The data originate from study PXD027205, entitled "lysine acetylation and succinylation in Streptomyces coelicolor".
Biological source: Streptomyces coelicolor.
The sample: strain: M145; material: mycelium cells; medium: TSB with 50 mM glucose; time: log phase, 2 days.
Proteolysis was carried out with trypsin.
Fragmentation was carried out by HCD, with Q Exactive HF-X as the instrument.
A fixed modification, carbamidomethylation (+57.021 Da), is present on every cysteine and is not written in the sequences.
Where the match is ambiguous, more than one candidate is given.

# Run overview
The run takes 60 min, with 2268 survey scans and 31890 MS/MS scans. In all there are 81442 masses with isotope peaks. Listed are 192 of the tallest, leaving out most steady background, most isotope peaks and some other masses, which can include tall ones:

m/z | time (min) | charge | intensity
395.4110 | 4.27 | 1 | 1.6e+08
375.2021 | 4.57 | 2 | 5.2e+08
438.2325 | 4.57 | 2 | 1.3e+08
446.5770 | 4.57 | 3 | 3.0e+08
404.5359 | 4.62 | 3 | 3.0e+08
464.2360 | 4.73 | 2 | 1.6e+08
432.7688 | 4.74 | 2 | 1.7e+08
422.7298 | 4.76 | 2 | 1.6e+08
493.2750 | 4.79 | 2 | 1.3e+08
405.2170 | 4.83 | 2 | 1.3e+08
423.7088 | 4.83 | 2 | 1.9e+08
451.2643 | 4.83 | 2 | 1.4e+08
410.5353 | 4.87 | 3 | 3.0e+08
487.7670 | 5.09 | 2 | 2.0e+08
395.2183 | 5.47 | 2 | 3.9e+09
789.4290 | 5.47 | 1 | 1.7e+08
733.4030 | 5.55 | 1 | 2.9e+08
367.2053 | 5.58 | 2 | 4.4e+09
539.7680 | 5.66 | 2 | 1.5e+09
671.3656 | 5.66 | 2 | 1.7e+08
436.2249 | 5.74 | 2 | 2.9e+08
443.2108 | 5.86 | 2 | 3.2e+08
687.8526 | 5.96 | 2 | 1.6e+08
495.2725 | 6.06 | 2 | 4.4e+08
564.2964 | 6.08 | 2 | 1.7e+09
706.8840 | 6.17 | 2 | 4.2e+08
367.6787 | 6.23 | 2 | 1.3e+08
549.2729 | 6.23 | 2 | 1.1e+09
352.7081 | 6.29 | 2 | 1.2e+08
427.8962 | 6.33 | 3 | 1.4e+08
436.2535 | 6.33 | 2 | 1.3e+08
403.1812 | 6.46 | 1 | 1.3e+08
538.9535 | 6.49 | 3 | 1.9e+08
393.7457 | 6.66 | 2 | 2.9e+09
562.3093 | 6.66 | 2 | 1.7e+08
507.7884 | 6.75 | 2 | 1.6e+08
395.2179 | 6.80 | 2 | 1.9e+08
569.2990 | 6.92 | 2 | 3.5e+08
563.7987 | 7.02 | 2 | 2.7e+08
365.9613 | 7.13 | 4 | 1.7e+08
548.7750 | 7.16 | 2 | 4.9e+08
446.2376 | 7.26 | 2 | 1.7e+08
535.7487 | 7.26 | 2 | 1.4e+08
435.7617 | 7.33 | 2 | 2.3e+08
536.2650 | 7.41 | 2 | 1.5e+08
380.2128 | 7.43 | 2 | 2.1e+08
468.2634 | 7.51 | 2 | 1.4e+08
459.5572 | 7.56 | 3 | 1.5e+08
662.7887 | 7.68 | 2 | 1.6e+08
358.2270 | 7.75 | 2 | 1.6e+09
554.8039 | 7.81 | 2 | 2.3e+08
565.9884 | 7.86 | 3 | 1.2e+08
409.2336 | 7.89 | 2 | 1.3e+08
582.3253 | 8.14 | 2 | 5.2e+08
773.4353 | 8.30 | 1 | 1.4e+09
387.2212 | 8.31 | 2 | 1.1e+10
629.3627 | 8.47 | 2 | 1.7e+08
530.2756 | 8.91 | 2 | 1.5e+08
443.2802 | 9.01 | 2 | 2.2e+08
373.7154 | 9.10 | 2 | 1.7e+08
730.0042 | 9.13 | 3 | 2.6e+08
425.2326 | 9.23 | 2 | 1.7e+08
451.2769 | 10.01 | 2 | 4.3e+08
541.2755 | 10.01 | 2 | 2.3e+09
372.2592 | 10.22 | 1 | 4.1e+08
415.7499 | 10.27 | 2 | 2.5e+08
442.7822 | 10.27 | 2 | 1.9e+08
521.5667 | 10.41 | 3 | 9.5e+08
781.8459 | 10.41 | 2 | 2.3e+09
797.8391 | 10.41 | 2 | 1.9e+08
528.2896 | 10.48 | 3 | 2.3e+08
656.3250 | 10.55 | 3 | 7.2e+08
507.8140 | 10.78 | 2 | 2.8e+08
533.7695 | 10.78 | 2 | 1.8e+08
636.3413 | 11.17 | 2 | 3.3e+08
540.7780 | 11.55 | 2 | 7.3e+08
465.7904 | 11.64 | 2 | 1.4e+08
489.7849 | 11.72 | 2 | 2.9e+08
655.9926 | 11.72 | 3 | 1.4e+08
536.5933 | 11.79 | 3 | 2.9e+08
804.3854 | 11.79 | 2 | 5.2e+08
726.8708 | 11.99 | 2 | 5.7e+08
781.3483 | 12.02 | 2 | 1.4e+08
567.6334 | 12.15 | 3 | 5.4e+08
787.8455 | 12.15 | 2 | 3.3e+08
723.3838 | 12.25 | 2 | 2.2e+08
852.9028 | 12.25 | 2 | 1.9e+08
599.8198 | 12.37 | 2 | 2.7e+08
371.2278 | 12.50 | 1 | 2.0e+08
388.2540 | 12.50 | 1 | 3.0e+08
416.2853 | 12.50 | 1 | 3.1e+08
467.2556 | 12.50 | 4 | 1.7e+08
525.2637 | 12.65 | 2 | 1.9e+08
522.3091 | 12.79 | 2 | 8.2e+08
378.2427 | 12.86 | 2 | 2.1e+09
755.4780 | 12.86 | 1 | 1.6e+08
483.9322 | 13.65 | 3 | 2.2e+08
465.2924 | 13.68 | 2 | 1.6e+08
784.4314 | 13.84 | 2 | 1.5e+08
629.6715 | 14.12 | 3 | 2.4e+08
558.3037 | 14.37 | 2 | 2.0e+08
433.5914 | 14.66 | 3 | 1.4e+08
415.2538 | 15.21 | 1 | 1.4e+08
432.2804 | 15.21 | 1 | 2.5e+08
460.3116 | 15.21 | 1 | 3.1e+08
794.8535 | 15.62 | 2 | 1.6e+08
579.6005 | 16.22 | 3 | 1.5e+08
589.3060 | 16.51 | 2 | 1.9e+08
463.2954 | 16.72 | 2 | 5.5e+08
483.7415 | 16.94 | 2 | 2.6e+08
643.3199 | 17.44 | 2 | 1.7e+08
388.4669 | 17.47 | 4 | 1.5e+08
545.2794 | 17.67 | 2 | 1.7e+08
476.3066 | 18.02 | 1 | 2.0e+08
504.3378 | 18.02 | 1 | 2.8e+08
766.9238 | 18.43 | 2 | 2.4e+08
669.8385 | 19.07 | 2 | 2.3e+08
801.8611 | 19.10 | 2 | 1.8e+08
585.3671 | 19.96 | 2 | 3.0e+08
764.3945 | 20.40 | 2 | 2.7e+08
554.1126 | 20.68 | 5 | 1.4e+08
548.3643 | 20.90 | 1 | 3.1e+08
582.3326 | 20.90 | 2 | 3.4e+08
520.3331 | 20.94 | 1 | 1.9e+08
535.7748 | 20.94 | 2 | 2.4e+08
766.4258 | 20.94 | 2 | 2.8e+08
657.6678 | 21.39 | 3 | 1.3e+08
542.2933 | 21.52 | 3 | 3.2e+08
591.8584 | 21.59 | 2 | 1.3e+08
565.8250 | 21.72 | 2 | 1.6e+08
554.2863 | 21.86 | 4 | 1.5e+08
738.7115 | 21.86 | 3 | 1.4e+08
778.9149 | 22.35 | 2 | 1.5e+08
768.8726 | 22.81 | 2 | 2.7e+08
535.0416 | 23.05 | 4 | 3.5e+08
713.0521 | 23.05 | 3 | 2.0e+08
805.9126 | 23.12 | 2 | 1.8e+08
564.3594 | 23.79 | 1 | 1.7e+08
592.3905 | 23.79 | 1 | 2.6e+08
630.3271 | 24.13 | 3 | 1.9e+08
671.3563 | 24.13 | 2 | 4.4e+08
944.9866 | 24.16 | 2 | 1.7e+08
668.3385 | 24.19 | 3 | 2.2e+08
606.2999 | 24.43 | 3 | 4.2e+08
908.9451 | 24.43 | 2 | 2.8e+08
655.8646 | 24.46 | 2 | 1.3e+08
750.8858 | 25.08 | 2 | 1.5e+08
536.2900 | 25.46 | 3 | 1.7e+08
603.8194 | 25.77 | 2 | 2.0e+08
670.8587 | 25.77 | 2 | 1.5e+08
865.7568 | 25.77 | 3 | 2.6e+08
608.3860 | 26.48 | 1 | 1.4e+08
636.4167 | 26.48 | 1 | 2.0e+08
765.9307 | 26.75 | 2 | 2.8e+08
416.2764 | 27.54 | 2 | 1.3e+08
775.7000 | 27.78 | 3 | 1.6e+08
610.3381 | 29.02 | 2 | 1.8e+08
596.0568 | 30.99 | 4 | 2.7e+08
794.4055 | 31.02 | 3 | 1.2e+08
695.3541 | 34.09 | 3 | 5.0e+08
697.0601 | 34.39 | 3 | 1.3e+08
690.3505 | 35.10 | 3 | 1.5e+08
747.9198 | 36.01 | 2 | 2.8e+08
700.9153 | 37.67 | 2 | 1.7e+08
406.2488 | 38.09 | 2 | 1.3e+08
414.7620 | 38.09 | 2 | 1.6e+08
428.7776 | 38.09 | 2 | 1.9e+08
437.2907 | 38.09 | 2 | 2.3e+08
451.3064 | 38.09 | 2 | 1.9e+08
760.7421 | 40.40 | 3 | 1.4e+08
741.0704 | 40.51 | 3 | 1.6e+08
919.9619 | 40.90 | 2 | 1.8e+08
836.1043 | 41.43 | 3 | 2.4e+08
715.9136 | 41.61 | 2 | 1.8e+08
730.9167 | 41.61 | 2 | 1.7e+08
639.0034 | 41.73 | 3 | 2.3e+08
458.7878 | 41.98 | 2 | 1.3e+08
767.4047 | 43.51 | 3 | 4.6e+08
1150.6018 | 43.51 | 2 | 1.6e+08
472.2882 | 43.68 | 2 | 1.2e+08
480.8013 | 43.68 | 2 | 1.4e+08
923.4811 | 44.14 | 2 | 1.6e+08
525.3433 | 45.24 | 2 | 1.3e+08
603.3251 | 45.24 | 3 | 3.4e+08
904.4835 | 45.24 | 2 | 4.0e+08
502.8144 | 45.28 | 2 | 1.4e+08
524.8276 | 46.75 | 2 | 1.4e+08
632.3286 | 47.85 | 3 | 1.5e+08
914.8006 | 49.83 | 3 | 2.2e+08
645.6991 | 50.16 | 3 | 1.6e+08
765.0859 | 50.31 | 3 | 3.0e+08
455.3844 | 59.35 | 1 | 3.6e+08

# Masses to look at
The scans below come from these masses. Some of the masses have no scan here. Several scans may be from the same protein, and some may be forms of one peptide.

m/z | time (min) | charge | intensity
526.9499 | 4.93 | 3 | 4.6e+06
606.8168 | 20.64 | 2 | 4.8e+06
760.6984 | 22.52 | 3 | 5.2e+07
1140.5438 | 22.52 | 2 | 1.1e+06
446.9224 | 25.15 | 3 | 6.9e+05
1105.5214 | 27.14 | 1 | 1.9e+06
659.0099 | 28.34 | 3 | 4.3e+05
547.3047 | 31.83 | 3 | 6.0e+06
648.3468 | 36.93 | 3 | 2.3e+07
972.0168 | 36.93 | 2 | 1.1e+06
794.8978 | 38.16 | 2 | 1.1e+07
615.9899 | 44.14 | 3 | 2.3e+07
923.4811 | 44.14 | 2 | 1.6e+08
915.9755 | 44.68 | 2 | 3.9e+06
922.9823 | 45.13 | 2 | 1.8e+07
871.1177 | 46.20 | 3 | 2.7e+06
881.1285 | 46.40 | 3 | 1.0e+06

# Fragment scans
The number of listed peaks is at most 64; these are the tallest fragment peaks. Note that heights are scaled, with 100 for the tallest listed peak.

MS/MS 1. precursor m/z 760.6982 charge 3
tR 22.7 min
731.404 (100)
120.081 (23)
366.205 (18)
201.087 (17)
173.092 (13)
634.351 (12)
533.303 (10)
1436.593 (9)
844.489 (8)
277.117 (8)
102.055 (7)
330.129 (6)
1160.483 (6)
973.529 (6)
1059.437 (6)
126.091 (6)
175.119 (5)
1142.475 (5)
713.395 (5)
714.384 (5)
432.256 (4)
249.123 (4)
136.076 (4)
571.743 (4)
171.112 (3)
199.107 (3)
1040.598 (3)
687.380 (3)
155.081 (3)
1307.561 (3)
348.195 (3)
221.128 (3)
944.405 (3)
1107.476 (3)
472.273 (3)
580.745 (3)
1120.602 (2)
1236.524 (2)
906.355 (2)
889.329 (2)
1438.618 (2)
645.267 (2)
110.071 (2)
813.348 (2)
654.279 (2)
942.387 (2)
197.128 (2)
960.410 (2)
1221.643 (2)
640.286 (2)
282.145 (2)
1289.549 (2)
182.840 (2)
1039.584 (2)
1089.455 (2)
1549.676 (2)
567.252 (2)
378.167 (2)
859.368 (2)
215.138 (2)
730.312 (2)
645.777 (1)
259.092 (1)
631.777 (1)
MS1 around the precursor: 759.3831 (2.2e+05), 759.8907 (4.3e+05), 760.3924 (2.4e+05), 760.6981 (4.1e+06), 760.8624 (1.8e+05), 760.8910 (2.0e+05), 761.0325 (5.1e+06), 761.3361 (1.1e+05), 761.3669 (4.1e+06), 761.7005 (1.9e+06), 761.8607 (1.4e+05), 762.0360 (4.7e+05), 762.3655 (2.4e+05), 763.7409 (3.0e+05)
Call: AEEYGSHDK[Acetyl]TFEIPTTGTVR, firm
Source protein: Isocitrate dehydrogenase [NADP] (idh, Q9KZF3)
Fragment matches:
731.404 y7
120.081 immonium F
366.205 y7²⁺
201.087 b2
173.092 a2
634.351 y6
533.303 y5
1436.593 b12
844.489 y8
277.117 internal FE
102.055 immonium E
330.129 b3
1160.483 b10
973.529 y9
1059.437 b9
126.091 immonium K(ac)-NH3
175.119 y1
1142.475 b10-H2O
713.395 y7-H2O
714.384 y7-NH3
432.256 y4
249.123 internal TF
136.076 immonium Y
571.743 b10-H2O²⁺
171.112 internal PT-CO
199.107 internal PT
687.380 y12-H2O²⁺
1307.561 b11
221.128 internal TF-CO
580.745 b10²⁺
1120.602 y10
889.329 b8
110.071 immonium H
654.279 b11²⁺
1221.643 y11
1289.549 b11-H2O
1549.676 b13
378.167 internal TFE
259.092 internal EE

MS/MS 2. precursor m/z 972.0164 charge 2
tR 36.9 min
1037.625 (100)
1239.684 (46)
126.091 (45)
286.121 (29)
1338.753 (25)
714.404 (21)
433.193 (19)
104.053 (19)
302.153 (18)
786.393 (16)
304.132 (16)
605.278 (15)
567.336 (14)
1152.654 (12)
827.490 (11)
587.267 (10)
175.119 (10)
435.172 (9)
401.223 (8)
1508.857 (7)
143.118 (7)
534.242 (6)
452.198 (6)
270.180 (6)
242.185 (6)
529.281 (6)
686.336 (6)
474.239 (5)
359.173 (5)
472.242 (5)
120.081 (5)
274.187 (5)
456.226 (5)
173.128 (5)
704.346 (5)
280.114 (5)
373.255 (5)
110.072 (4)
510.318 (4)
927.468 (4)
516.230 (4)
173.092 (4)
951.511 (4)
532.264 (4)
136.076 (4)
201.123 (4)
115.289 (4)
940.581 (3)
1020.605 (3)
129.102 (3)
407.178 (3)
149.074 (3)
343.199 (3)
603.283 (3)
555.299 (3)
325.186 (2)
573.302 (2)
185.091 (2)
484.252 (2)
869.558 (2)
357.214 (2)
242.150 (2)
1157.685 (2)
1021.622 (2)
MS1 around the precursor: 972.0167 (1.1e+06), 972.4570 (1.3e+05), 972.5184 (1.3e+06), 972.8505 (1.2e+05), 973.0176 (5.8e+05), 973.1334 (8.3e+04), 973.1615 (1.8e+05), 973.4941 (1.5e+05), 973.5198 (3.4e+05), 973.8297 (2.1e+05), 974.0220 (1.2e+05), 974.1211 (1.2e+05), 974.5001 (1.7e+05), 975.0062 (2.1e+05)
Call: ATMMK[Acetyl]VSDPIIFGHVVR, firm
Source protein: Isocitrate dehydrogenase [NADP] (idh, Q9KZF3)
Fragment matches:
1037.625 y9
1239.684 y11
126.091 immonium K(ac)-NH3
286.121 b3-H2O
1338.753 y12
714.404 y6
433.193 internal MMK[Acetyl]
104.053 immonium M
302.153 internal MK[Acetyl]
304.132 b3
605.278 b5
567.336 y5
1152.654 y10
827.490 y7
587.267 b5-H2O
175.119 y1
435.172 b4
401.223 internal MK[Acetyl]V
1508.857 y13
143.118 immonium K(ac)
534.242 internal TMMK[Acetyl]
270.180 internal K[Acetyl]V
242.185 internal K[Acetyl]V-CO
686.336 b6-H2O
472.242 internal K[Acetyl]VSD
120.081 immonium F
274.187 y2
704.346 b6
373.255 y3
110.072 immonium H
510.318 y4
173.092 b2
532.264 internal MMK[Acetyl]V
940.581 y8
1020.605 y9-NH3
407.178 a4
357.214 internal K[Acetyl]VS

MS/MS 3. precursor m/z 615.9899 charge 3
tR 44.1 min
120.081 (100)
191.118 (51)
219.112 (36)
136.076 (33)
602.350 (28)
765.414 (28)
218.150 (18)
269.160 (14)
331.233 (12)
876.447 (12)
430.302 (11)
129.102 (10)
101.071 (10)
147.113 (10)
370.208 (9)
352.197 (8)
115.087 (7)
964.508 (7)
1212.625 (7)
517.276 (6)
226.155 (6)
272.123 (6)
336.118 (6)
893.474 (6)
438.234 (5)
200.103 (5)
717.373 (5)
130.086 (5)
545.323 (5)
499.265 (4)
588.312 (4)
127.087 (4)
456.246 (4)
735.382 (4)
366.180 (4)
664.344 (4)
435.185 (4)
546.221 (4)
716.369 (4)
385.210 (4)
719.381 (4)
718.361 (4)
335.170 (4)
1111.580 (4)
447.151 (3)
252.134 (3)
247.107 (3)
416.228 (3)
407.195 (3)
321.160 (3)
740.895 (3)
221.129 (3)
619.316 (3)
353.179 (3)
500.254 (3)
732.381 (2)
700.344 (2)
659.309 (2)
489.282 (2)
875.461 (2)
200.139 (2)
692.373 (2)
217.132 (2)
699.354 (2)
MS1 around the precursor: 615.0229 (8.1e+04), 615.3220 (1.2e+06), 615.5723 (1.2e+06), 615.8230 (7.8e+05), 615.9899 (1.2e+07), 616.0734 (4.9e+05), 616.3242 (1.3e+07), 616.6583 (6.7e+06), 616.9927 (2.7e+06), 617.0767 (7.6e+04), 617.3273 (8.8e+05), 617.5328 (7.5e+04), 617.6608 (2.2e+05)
Call: AFFPK[Carbamyl]TFAQYGDVLAK, good
Source protein: Isocitrate dehydrogenase [NADP] (idh, Q9KZF3)
Fragment matches:
120.081 immonium F
191.118 a2
219.112 b2
136.076 immonium Y
602.350 y6
765.414 y7
218.150 y2
269.160 internal PK[Carbamyl]
331.233 y3
876.447 y8-NH3
430.302 y4
129.102 y1-H2O
101.071 immonium Q
147.113 y1
370.208 internal PK[Carbamyl]T
352.197 internal PK[Carbamyl]T-H2O
964.508 y9
1212.625 y11
517.276 internal FPK[Carbamyl]T
272.123 internal GDV
336.118 internal YGD
893.474 y8
438.234 y8-H2O²⁺
200.103 internal AQ
717.373 b6-H2O
130.086 y1-NH3
588.312 internal PK[Carbamyl]TFA
735.382 b6
366.180 b3
435.185 internal YGDV
716.369 internal PK[Carbamyl]TFAQ
385.210 internal GDVL
718.361 b6-NH3
1111.580 y10
416.228 internal FPK[Carbamyl]
740.895 y13²⁺
732.381 y13-NH3²⁺
875.461 y8-H2O
200.139 y2-H2O

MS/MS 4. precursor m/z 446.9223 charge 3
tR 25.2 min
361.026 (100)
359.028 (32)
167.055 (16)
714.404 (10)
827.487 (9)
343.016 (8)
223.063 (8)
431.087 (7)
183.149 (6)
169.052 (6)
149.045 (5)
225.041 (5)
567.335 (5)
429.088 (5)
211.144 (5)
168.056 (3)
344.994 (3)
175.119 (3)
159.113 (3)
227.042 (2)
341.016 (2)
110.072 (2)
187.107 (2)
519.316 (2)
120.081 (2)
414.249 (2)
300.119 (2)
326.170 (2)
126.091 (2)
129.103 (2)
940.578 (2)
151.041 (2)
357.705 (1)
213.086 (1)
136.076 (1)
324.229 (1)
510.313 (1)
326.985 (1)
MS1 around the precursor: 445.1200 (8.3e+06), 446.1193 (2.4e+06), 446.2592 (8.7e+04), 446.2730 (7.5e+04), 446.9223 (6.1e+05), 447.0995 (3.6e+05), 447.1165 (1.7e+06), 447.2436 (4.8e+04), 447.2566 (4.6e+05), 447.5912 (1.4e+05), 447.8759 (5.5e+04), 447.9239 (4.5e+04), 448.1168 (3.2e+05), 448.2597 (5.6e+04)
Compared with scan 2, this peptide measures about 604.27 Da lighter. Recurring here: scan 2's y1, y4, y5, y6, y7 and y8.
Call: VSDPIIFGHVVR, firm
Source protein: Isocitrate dehydrogenase [NADP] (idh, Q9KZF3)
Fragment matches:
714.404 y6
827.487 y7
567.335 y5
175.119 y1
159.113 a2
110.072 immonium H
187.107 b2
519.316 y9²⁺
120.081 immonium F
414.249 y7²⁺
940.578 y8
357.705 y6²⁺
510.313 y4

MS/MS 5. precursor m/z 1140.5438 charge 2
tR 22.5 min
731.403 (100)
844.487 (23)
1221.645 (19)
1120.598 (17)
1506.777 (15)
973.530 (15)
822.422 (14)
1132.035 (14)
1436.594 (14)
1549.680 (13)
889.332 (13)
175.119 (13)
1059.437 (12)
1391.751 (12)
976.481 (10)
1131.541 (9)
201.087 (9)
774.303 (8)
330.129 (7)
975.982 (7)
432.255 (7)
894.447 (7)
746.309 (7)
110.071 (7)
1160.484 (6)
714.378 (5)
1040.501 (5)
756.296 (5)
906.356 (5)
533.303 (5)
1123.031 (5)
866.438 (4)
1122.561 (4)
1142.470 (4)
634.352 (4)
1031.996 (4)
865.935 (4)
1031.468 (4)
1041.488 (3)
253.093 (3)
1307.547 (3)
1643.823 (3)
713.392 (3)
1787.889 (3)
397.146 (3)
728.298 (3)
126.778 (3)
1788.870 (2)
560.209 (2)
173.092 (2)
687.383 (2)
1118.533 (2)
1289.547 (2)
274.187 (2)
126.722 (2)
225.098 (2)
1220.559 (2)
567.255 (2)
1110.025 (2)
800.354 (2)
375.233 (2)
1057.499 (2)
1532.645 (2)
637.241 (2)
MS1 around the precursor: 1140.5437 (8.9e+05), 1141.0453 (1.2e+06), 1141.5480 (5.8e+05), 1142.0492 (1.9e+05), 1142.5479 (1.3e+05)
The same neutral mass as scan 1, at another charge and at about the same time. The peaks in common include that scan's y4, y5, y6, y7, y8, y9, y10 and y11.
Call: AEEYGSHDK[Acetyl]TFEIPTTGTVR, firm
Source protein: Isocitrate dehydrogenase [NADP] (idh, Q9KZF3)
Fragment matches:
731.403 y7
844.487 y8
1221.645 y11
1120.598 y10
1506.777 y13
973.530 y9
822.422 y14²⁺
1132.035 parent-NH3²⁺
1436.594 b12
1549.680 b13
889.332 b8
175.119 y1
1059.437 b9
1391.751 y12
976.481 y17²⁺+i
1131.541 parent-H2O²⁺
201.087 b2
774.303 b7
330.129 b3
975.982 y17²⁺
432.255 y4
894.447 y16²⁺
746.309 a7
110.071 immonium H
1160.484 b10
714.378 y7-NH3
1040.501 y18²⁺
756.296 b7-H2O
533.303 y5
866.438 y15²⁺+i
1142.470 b10-H2O
634.352 y6
1031.996 y18-NH3²⁺
865.935 y15²⁺
253.093 internal HD
1307.547 b11
1643.823 y14
713.392 y7-H2O
1787.889 y16
397.146 internal GSHD
173.092 a2
1289.547 b11-H2O
274.187 y2
225.098 internal SH
375.233 y3
1532.645 b13-NH3
637.241 b6

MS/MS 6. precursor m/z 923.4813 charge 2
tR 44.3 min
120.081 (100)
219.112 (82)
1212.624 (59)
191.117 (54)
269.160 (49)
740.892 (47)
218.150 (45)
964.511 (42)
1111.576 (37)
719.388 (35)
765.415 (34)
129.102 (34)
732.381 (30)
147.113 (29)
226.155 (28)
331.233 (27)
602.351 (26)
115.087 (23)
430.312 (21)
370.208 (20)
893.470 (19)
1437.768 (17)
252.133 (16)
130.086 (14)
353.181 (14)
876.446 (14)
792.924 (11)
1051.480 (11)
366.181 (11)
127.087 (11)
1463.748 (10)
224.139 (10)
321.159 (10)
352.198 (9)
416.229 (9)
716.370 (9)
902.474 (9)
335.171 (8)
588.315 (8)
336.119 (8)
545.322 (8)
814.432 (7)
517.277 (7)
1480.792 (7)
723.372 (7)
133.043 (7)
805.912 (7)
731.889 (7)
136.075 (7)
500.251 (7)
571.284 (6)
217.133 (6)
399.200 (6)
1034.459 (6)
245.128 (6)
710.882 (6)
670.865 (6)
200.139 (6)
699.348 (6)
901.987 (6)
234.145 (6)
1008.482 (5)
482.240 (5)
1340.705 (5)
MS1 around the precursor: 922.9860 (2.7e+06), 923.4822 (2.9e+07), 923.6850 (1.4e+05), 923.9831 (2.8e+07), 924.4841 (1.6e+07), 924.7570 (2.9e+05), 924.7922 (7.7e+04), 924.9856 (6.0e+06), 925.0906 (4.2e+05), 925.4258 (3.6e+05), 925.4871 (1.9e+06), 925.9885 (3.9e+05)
Same neutral mass and time as scan 3, whose y4, y6, y7, y8, y9, y10, y11 and y13²⁺ are here too. So this is probably the same peptide, though this scan can't settle it alone.
Call: no confident match

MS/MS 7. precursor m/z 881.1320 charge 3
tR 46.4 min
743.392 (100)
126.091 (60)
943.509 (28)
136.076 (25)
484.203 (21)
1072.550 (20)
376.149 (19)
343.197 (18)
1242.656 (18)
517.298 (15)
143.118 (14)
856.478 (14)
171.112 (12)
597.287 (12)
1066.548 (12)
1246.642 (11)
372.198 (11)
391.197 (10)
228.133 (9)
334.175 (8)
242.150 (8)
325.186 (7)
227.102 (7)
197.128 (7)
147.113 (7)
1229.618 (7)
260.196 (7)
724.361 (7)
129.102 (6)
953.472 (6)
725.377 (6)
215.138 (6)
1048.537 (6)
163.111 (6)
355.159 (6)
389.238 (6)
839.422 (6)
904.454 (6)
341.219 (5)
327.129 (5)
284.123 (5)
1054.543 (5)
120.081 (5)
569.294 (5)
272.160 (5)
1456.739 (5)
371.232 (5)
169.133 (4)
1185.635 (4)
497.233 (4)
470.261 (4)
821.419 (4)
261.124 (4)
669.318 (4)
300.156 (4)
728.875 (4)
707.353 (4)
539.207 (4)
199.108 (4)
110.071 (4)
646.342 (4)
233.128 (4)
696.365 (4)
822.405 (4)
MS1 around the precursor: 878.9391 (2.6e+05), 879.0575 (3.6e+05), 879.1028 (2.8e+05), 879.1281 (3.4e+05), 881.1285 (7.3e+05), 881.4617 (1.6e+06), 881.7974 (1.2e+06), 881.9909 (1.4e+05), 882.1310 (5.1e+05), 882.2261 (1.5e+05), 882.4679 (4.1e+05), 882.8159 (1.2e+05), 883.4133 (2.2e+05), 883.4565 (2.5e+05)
Call: AGLTPNDGLGGIYK[Acetyl]GLESLPEGAEIK, firm
Source protein: Isocitrate dehydrogenase [NADP] (idh, Q9KZF3)
Fragment matches:
743.392 y7
126.091 immonium K(ac)-NH3
943.509 y9
136.076 immonium Y
484.203 internal PEGAE
1072.550 y10
343.197 b4
1242.656 y12
517.298 y5
143.118 immonium K(ac)
856.478 y8
171.112 internal GL
597.287 internal PEGAEI
1066.548 b12
372.198 y7²⁺
391.197 internal YK[Acetyl]G
228.133 internal K[Acetyl]G
334.175 internal YK[Acetyl]
242.150 b3
325.186 b4-H2O
227.102 internal PE
197.128 internal LT-H2O
147.113 y1
1229.618 b13
260.196 y2
129.102 y1-H2O
953.472 b11
725.377 y7-H2O
215.138 internal LT
1048.537 b12-H2O
355.159 internal PEGA
389.238 y3
839.422 b9
341.219 internal K[Acetyl]GL
327.129 internal PND
284.123 internal PEG
1054.543 y10-H2O
272.160 internal GLT
1456.739 b15
371.232 y3-H2O
1185.635 y11
497.233 internal PNDGL
470.261 internal K[Acetyl]GLE
821.419 b9-H2O
669.318 b7
300.156 internal GLE
728.875 b15²⁺
199.108 internal TP
646.342 y6
822.405 b9-NH3

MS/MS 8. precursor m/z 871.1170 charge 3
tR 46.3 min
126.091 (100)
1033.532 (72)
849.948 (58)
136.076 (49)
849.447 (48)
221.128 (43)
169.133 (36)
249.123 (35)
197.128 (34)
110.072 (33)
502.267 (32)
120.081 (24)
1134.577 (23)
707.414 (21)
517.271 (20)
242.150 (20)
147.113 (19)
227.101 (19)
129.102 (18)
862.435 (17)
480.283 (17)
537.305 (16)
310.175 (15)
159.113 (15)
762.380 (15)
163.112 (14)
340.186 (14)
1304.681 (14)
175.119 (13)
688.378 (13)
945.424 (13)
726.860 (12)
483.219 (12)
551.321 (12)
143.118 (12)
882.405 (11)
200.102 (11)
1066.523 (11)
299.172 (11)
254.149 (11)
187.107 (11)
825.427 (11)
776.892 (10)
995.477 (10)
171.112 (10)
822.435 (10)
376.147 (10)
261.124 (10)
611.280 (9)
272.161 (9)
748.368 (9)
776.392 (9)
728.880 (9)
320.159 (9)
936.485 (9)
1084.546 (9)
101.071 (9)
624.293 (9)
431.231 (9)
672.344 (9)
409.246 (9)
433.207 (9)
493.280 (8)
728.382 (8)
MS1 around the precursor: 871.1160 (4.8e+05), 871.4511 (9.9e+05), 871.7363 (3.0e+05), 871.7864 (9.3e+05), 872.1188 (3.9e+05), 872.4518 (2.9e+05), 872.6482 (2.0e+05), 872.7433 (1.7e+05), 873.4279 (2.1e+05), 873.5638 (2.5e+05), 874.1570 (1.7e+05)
Call: TFAQYGDVLAK[Acetyl]AGLTPNDGLGGIYK, firm
Source protein: Isocitrate dehydrogenase [NADP] (idh, Q9KZF3)
Fragment matches:
126.091 immonium K(ac)-NH3
1033.532 y10
136.076 immonium Y
221.128 a2
249.123 b2
120.081 immonium F
1134.577 y11
707.414 y7
517.271 y10²⁺
242.150 internal AGL
147.113 y1
129.102 y1-H2O
480.283 y4
537.305 y5
310.175 y2
1304.681 y13
688.378 y14²⁺
143.118 immonium K(ac)
882.405 b8
1066.523 b10
299.172 internal K[Acetyl]AG
254.149 internal GLT-H2O
995.477 b9
822.435 y8
611.280 b5
272.161 internal GLT
320.159 b3
936.485 y9
101.071 immonium Q

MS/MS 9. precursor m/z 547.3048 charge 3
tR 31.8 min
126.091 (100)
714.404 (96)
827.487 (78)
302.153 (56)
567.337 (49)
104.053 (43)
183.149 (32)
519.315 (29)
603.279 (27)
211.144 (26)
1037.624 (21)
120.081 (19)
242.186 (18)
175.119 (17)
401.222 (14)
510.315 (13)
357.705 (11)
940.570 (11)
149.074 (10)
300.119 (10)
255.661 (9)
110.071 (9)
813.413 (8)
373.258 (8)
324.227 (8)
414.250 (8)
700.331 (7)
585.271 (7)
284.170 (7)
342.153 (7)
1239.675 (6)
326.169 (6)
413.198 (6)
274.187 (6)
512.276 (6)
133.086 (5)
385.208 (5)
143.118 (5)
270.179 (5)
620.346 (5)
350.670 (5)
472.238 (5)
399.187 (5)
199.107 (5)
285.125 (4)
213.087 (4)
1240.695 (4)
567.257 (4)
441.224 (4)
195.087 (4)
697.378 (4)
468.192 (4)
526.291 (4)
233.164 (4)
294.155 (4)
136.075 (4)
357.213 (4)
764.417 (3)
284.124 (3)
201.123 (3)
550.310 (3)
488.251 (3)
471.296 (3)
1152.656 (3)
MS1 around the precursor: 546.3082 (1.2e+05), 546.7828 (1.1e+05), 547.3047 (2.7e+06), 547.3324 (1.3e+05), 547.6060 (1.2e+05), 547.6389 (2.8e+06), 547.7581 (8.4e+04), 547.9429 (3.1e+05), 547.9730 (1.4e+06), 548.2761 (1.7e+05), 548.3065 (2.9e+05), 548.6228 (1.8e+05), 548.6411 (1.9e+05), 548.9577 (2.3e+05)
Compared with scan 2, the neutral mass is about 303.13 Da lighter. The peaks in common include scan 2's y4, y5, y6, y7, y8, y9, y10 and y11. Shifted by that mass: that scan's b5 to 302.153 (b2 here), b6 to 401.222 (b3 here).
Call: MK[Acetyl]VSDPIIFGHVVR, firm
Source protein: Isocitrate dehydrogenase [NADP] (idh, Q9KZF3)
Fragment matches:
126.091 immonium K(ac)-NH3
714.404 y6
827.487 y7
302.153 b2
567.337 y5
104.053 immonium M
183.149 internal PI-CO
519.315 y9²⁺
603.279 b5
211.144 internal PI
1037.624 y9
120.081 immonium F
242.186 internal K[Acetyl]V-CO
175.119 y1
401.222 b3
510.315 y4
357.705 y6²⁺
940.570 y8
300.119 internal SDP
255.661 y4²⁺
110.071 immonium H
813.413 b7
373.258 y3
324.227 internal PII
414.250 y7²⁺
700.331 b6
585.271 b5-H2O
284.170 y5²⁺
342.153 b6-NH3²⁺
1239.675 y11
326.169 internal DPI
274.187 y2
143.118 immonium K(ac)
270.179 internal K[Acetyl]V
620.346 y11²⁺
350.670 b6²⁺
472.238 internal K[Acetyl]VSD
399.187 internal VSDP
285.125 b2-NH3
213.087 internal DP
441.224 internal FGHV
195.087 internal GH
697.378 y6-NH3
294.155 internal GHV
357.213 internal K[Acetyl]VS
550.310 y5-NH3
488.251 b4
471.296 internal PIIF
1152.656 y10

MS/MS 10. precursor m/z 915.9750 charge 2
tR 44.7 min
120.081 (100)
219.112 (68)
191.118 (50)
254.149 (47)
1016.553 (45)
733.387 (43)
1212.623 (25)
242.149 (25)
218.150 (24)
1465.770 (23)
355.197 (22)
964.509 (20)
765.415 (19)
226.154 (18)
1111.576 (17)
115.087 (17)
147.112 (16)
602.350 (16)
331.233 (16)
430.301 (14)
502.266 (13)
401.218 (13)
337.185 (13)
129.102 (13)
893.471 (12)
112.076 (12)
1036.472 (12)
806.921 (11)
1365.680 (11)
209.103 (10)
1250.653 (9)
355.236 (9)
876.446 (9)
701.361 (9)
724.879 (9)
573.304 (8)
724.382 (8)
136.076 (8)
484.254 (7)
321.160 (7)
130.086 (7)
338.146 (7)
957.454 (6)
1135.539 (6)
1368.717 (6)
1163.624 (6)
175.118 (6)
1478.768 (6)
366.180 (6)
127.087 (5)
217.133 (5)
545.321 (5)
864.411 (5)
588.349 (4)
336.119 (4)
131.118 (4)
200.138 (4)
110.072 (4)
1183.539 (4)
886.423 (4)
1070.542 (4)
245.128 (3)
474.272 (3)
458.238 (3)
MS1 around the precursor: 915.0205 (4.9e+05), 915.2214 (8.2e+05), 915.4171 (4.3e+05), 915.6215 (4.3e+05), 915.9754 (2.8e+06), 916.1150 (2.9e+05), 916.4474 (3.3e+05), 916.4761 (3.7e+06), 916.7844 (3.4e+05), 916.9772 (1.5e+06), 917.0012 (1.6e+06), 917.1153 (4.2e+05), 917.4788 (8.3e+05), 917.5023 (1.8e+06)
Against scan 3, this peptide measures about 15.01 Da lighter. Shared peaks include that scan's y3, y4, y6, y7, y8, y9, y10 and y11. Moved by the same mass, divided by the ion's charge: that scan's y13²⁺ to 733.387.
Call: AFFPK[Formyl]TFAQYGDVLAK, good
Source protein: Isocitrate dehydrogenase [NADP] (idh, Q9KZF3)
Fragment matches:
120.081 immonium F
219.112 b2
191.118 a2
254.149 internal PK[Formyl]
733.387 y13²⁺
1212.623 y11
218.150 y2
1465.770 y13
355.197 internal PK[Formyl]T
964.509 y9
765.415 y7
226.154 internal PK[Formyl]-CO
1111.576 y10
147.112 y1
602.350 y6
331.233 y3
430.301 y4
502.266 internal FPK[Formyl]T
401.218 internal FPK[Formyl]
337.185 internal PK[Formyl]T-H2O
129.102 y1-H2O
893.471 y8
806.921 y14²⁺
876.446 y8-NH3
701.361 internal PK[Formyl]TFAQ
724.879 y13-NH3²⁺
573.304 internal PK[Formyl]TFA
724.382 y13-H2O²⁺
136.076 immonium Y
130.086 y1-NH3
1368.717 y12
366.180 b3
217.133 internal FP-CO
336.119 internal YGD
200.138 y2-H2O
245.128 internal FP

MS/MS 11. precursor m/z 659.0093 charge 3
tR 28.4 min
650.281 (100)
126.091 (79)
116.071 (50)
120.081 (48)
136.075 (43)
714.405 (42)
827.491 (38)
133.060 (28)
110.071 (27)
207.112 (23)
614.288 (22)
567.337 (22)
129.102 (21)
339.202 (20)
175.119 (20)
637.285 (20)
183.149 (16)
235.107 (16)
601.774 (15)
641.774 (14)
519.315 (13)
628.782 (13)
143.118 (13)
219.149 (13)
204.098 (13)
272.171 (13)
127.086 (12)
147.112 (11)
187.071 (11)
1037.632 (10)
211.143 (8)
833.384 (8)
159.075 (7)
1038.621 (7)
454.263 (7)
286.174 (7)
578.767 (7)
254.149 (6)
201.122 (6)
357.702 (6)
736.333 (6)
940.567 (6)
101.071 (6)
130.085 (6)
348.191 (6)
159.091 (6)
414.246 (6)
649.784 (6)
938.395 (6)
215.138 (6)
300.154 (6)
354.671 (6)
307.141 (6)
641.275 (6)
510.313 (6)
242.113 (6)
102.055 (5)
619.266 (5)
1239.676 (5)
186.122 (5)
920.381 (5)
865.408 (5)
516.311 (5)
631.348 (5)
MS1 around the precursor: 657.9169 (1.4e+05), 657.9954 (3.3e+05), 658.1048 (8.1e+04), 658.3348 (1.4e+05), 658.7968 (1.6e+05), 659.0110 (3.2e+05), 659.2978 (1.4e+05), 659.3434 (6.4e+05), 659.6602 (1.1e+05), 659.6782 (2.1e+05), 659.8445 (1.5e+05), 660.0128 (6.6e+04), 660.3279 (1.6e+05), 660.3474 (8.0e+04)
Compared with scan 2, the neutral mass is about 31.99 Da heavier. Shared peaks include scan 2's y1, y4, y5, y6, y7, y8, y9 and y11. Moved by the same mass: scan 2's b6 to 736.333.
Call: ATM[Oxidation]M[Oxidation]K[Acetyl]VSDPIIFGHVVR, good
Source protein: Isocitrate dehydrogenase [NADP] (idh, Q9KZF3)
Fragment matches:
126.091 immonium K(ac)-NH3
120.081 immonium F
714.405 y6
827.491 y7
110.071 immonium H
567.337 y5
175.119 y1
519.315 y9²⁺
143.118 immonium K(ac)
1037.632 y9
357.702 y6²⁺
736.333 b6
940.567 y8
414.246 y7²⁺
938.395 b8
510.313 y4
619.266 b5-H2O
1239.676 y11
920.381 b8-H2O

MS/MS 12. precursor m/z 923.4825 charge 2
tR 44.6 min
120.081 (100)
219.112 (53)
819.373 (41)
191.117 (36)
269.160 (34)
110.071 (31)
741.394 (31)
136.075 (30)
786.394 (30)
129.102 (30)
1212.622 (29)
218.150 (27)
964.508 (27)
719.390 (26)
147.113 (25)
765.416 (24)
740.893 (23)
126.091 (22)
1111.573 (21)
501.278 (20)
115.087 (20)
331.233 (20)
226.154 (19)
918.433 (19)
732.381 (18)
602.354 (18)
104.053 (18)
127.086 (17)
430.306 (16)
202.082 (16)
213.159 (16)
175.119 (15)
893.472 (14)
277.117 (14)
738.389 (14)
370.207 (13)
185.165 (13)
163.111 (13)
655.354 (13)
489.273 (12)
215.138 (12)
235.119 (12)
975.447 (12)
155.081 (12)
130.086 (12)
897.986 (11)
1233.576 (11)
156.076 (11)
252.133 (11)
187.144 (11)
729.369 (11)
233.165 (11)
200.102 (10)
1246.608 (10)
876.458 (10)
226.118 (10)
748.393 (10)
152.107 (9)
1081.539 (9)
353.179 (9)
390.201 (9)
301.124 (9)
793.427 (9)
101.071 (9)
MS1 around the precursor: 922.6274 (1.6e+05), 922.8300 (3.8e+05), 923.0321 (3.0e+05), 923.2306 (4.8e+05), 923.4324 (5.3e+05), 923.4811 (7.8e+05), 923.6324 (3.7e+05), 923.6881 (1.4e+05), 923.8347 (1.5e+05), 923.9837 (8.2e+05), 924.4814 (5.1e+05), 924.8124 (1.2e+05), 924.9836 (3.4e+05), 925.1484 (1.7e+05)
The same neutral mass as scan 3, at another charge. Recurring here: scan 3's y4, y6, y7, y8, y9, y10, y11 and y13²⁺.
Call: AFFPK[Carbamyl]TFAQYGDVLAK, good
Source protein: Isocitrate dehydrogenase [NADP] (idh, Q9KZF3)
Fragment matches:
120.081 immonium F
219.112 b2
191.117 a2
269.160 internal PK[Carbamyl]
741.394 y13²⁺+i
136.075 immonium Y
129.102 y1-H2O
1212.622 y11
218.150 y2
964.508 y9
147.113 y1
765.416 y7
740.893 y13²⁺
1111.573 y10
331.233 y3
732.381 y13-NH3²⁺
602.354 y6
430.306 y4
213.159 internal VL
893.472 y8
370.207 internal PK[Carbamyl]T
185.165 internal VL-CO
130.086 y1-NH3
200.102 internal AQ
748.393 y7-NH3
1081.539 b9
101.071 immonium Q

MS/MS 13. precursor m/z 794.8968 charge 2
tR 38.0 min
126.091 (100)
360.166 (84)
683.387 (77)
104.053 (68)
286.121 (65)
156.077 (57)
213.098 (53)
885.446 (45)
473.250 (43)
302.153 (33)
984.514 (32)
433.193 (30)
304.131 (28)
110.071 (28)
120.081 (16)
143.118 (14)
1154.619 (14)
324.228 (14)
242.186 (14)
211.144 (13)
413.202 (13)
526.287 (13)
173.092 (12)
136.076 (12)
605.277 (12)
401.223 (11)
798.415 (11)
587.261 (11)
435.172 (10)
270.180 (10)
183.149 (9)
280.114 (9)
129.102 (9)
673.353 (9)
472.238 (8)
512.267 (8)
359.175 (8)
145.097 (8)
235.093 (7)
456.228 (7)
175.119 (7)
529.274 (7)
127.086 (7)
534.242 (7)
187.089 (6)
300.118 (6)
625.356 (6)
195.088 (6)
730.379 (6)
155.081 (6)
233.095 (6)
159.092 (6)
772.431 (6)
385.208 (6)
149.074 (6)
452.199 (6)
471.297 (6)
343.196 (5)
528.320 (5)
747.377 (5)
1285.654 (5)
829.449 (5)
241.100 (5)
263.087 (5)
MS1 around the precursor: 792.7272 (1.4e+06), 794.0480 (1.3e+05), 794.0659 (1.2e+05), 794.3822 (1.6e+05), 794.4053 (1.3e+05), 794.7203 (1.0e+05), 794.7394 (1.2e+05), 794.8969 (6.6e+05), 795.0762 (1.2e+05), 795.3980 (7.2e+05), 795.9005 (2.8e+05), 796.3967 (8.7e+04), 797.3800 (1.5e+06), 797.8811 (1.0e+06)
Against scan 2, the neutral mass is about 354.24 Da lighter. Shared peaks include scan 2's b2, b3, b4 and b5. Moved by the same mass: scan 2's y4 to 156.077 (y1 here), y5 to 213.098 (y2 here), y6 to 360.166 (y3 here), y7 to 473.250 (y4 here), y9 to 683.387 (y6 here).
Call: ATMMK[Acetyl]VSDPIIFGH, firm
Source protein: Isocitrate dehydrogenase [NADP] (idh, Q9KZF3)
Fragment matches:
126.091 immonium K(ac)-NH3
360.166 y3
683.387 y6
104.053 immonium M
286.121 b3-H2O
156.077 y1
213.098 y2
885.446 y8
473.250 y4
302.153 internal MK[Acetyl]
984.514 y9
433.193 internal MMK[Acetyl]
304.131 b3
110.071 immonium H
120.081 immonium F
143.118 immonium K(ac)
1154.619 y10
324.228 internal PII
242.186 internal K[Acetyl]V-CO
211.144 internal PI
413.202 internal SDPI
173.092 b2
605.277 b5
401.223 internal MK[Acetyl]V
798.415 y7
587.261 b5-H2O
435.172 b4
270.180 internal K[Acetyl]V
183.149 internal PI-CO
472.238 internal K[Acetyl]VSD
145.097 a2
235.093 internal MM-CO
534.242 internal TMMK[Acetyl]
300.118 internal SDP
195.088 y2-H2O
155.081 b2-H2O
233.095 internal TM
471.297 internal PIIF
528.320 internal PIIFG
1285.654 y11
263.087 internal MM

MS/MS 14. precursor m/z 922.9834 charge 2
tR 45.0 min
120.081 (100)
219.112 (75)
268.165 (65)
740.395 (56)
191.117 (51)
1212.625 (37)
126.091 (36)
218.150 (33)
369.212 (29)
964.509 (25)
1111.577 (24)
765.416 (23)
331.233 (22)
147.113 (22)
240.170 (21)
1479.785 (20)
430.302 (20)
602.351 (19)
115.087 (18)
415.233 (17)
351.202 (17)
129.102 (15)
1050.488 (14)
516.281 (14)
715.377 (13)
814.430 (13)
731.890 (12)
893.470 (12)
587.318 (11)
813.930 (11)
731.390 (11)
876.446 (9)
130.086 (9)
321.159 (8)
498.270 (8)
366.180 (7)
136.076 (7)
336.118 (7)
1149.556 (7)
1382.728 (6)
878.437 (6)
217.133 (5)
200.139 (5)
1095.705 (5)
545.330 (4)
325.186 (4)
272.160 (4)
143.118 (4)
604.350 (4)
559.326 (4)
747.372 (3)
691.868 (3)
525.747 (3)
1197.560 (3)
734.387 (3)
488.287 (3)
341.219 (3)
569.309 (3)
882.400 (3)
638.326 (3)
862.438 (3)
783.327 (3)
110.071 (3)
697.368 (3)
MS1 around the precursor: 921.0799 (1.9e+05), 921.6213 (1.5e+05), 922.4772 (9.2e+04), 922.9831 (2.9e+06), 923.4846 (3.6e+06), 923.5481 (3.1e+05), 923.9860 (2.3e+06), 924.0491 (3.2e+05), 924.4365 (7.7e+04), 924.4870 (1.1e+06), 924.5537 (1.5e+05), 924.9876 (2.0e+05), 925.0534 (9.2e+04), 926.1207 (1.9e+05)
Relative to scan 3, this peptide measures about 1.00 Da lighter. The peaks in common include scan 3's y3, y4, y6, y7, y8, y9, y10 and y11. Shifted by that mass, divided by the ion's charge: scan 3's b6 to 734.387, y13²⁺ to 740.395.
Call: AFFPK[Acetyl]TFAQYGDVLAK, firm
Source protein: Isocitrate dehydrogenase [NADP] (idh, Q9KZF3)
Fragment matches:
120.081 immonium F
219.112 b2
268.165 internal PK[Acetyl]
740.395 y13²⁺
191.117 a2
1212.625 y11
126.091 immonium K(ac)-NH3
218.150 y2
369.212 internal PK[Acetyl]T
964.509 y9
1111.577 y10
765.416 y7
331.233 y3
147.113 y1
240.170 internal PK[Acetyl]-CO
1479.785 y13
430.302 y4
602.351 y6
415.233 internal FPK[Acetyl]
351.202 internal PK[Acetyl]T-H2O
129.102 y1-H2O
516.281 internal FPK[Acetyl]T
715.377 internal PK[Acetyl]TFAQ
814.430 y14²⁺+i
731.890 y13-H2O²⁺+i
893.470 y8
587.318 internal PK[Acetyl]TFA
813.930 y14²⁺
731.390 y13-H2O²⁺
876.446 y8-NH3
130.086 y1-NH3
366.180 b3
136.076 immonium Y
336.118 internal YGD
1382.728 y12
200.139 y2-H2O
545.330 y5
272.160 internal K[Acetyl]T
143.118 immonium K(ac)
691.868 y12²⁺
734.387 b6

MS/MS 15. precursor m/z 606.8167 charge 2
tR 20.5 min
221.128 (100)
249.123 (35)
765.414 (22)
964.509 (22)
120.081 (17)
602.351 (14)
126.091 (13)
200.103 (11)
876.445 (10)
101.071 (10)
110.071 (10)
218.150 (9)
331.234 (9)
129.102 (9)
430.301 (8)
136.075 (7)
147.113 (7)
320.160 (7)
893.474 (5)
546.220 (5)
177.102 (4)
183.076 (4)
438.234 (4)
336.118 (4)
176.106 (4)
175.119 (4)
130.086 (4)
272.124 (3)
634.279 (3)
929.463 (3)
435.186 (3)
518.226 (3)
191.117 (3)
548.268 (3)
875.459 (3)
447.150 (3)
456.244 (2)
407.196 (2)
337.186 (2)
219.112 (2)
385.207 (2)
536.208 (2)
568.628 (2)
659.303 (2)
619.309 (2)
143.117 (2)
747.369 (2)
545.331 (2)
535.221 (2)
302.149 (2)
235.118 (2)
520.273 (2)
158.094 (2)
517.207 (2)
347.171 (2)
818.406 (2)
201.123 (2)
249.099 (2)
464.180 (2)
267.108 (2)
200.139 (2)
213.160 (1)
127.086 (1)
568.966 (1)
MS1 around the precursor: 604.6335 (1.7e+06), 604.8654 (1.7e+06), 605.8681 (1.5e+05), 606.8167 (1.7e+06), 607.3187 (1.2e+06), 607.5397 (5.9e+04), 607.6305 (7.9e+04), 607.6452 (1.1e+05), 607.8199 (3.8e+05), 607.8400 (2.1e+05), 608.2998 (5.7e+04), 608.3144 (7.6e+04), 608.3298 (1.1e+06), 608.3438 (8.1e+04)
Relative to scan 10, this peptide measures about 618.32 Da lighter. Shared peaks include scan 10's y1, y2, y3, y4, y6, y7, y8 and y9.
Call: TFAQYGDVLAK, firm
Source protein: Isocitrate dehydrogenase [NADP] (idh, Q9KZF3)
Fragment matches:
221.128 a2
249.123 b2
765.414 y7
964.509 y9
120.081 immonium F
602.351 y6
200.103 internal AQ
876.445 y8-NH3
101.071 immonium Q
218.150 y2
331.234 y3
129.102 y1-H2O
430.301 y4
136.075 immonium Y
147.113 y1
320.160 b3
893.474 y8
438.234 y8-H2O²⁺
336.118 internal YGD
130.086 y1-NH3
272.124 internal GDV
435.186 internal YGDV
191.117 internal FA-CO
875.459 y8-H2O
219.112 internal FA
385.207 internal GDVL
545.331 y5
302.149 b3-H2O
347.171 internal FAQ
201.123 y2-NH3
464.180 internal QYGD
200.139 y2-H2O
213.160 internal VL

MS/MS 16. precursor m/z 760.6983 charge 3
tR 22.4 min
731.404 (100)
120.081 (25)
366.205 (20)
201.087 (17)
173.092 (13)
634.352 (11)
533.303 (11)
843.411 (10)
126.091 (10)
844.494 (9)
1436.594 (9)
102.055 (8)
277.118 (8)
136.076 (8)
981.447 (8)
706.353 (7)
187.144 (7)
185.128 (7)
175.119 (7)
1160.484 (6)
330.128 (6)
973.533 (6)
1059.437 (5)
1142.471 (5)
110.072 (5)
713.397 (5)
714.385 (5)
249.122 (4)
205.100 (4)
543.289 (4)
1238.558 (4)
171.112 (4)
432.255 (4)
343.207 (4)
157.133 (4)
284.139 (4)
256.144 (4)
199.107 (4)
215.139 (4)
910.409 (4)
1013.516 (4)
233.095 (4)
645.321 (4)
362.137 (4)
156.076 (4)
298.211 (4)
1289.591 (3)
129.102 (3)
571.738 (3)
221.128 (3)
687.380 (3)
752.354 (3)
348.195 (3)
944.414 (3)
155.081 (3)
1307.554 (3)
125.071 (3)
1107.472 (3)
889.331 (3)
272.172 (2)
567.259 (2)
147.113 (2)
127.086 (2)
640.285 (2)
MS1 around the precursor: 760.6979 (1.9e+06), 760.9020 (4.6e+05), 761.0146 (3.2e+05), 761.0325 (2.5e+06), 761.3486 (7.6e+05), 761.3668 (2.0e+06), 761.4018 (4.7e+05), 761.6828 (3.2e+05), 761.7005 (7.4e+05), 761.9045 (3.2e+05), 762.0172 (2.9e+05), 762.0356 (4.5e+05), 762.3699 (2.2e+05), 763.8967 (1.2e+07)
The same neutral mass as scan 5, at another charge and at about the same time. Shared peaks include scan 5's b12, y1, y4, y5, y6, y7, y8 and y9.
Call: AEEYGSHDK[Acetyl]TFEIPTTGTVR, firm
Source protein: Isocitrate dehydrogenase [NADP] (idh, Q9KZF3)
Fragment matches:
731.404 y7
120.081 immonium F
366.205 y7²⁺
201.087 b2
173.092 a2
634.352 y6
533.303 y5
126.091 immonium K(ac)-NH3
844.494 y8
1436.594 b12
102.055 immonium E
277.118 internal FE
136.076 immonium Y
175.119 y1
1160.484 b10
330.128 b3
973.533 y9
1059.437 b9
1142.471 b10-H2O
110.072 immonium H
713.397 y7-H2O
249.122 internal TF
171.112 internal PT-CO
432.255 y4
199.107 internal PT
571.738 b10-H2O²⁺
221.128 internal TF-CO
687.380 y12-H2O²⁺
944.414 b17-H2O²⁺
1307.554 b11
889.331 b8

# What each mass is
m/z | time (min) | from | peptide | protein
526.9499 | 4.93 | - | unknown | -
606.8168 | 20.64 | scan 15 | TFAQYGDVLAK | idh
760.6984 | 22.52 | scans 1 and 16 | AEEYGSHDK[Acetyl]TFEIPTTGTVR | idh
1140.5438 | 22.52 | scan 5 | AEEYGSHDK[Acetyl]TFEIPTTGTVR | idh
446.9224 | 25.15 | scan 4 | VSDPIIFGHVVR | idh
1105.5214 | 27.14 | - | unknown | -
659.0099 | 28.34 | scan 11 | ATM[Oxidation]M[Oxidation]K[Acetyl]VSDPIIFGHVVR | idh
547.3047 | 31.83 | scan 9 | MK[Acetyl]VSDPIIFGHVVR | idh
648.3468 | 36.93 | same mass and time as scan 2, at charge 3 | ATMMK[Acetyl]VSDPIIFGHVVR | idh
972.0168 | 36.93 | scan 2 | ATMMK[Acetyl]VSDPIIFGHVVR | idh
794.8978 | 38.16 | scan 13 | ATMMK[Acetyl]VSDPIIFGH | idh
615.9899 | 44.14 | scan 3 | AFFPK[Carbamyl]TFAQYGDVLAK | idh
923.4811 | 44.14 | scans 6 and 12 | AFFPK[Carbamyl]TFAQYGDVLAK | idh
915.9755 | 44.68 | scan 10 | AFFPK[Formyl]TFAQYGDVLAK | idh
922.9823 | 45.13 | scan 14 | AFFPK[Acetyl]TFAQYGDVLAK | idh
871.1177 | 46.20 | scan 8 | TFAQYGDVLAK[Acetyl]AGLTPNDGLGGIYK | idh
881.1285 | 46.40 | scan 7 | AGLTPNDGLGGIYK[Acetyl]GLESLPEGAEIK | idh

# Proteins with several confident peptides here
- Scans 1, 2, 3, 4, 5, 7, 8, 9, 10, 11, 12, 13, 14, 15 and 16: 9 peptides of Isocitrate dehydrogenase [NADP] (idh, Q9KZF3). These scans cover residues 256-314 and 415-434 of its 739 residues.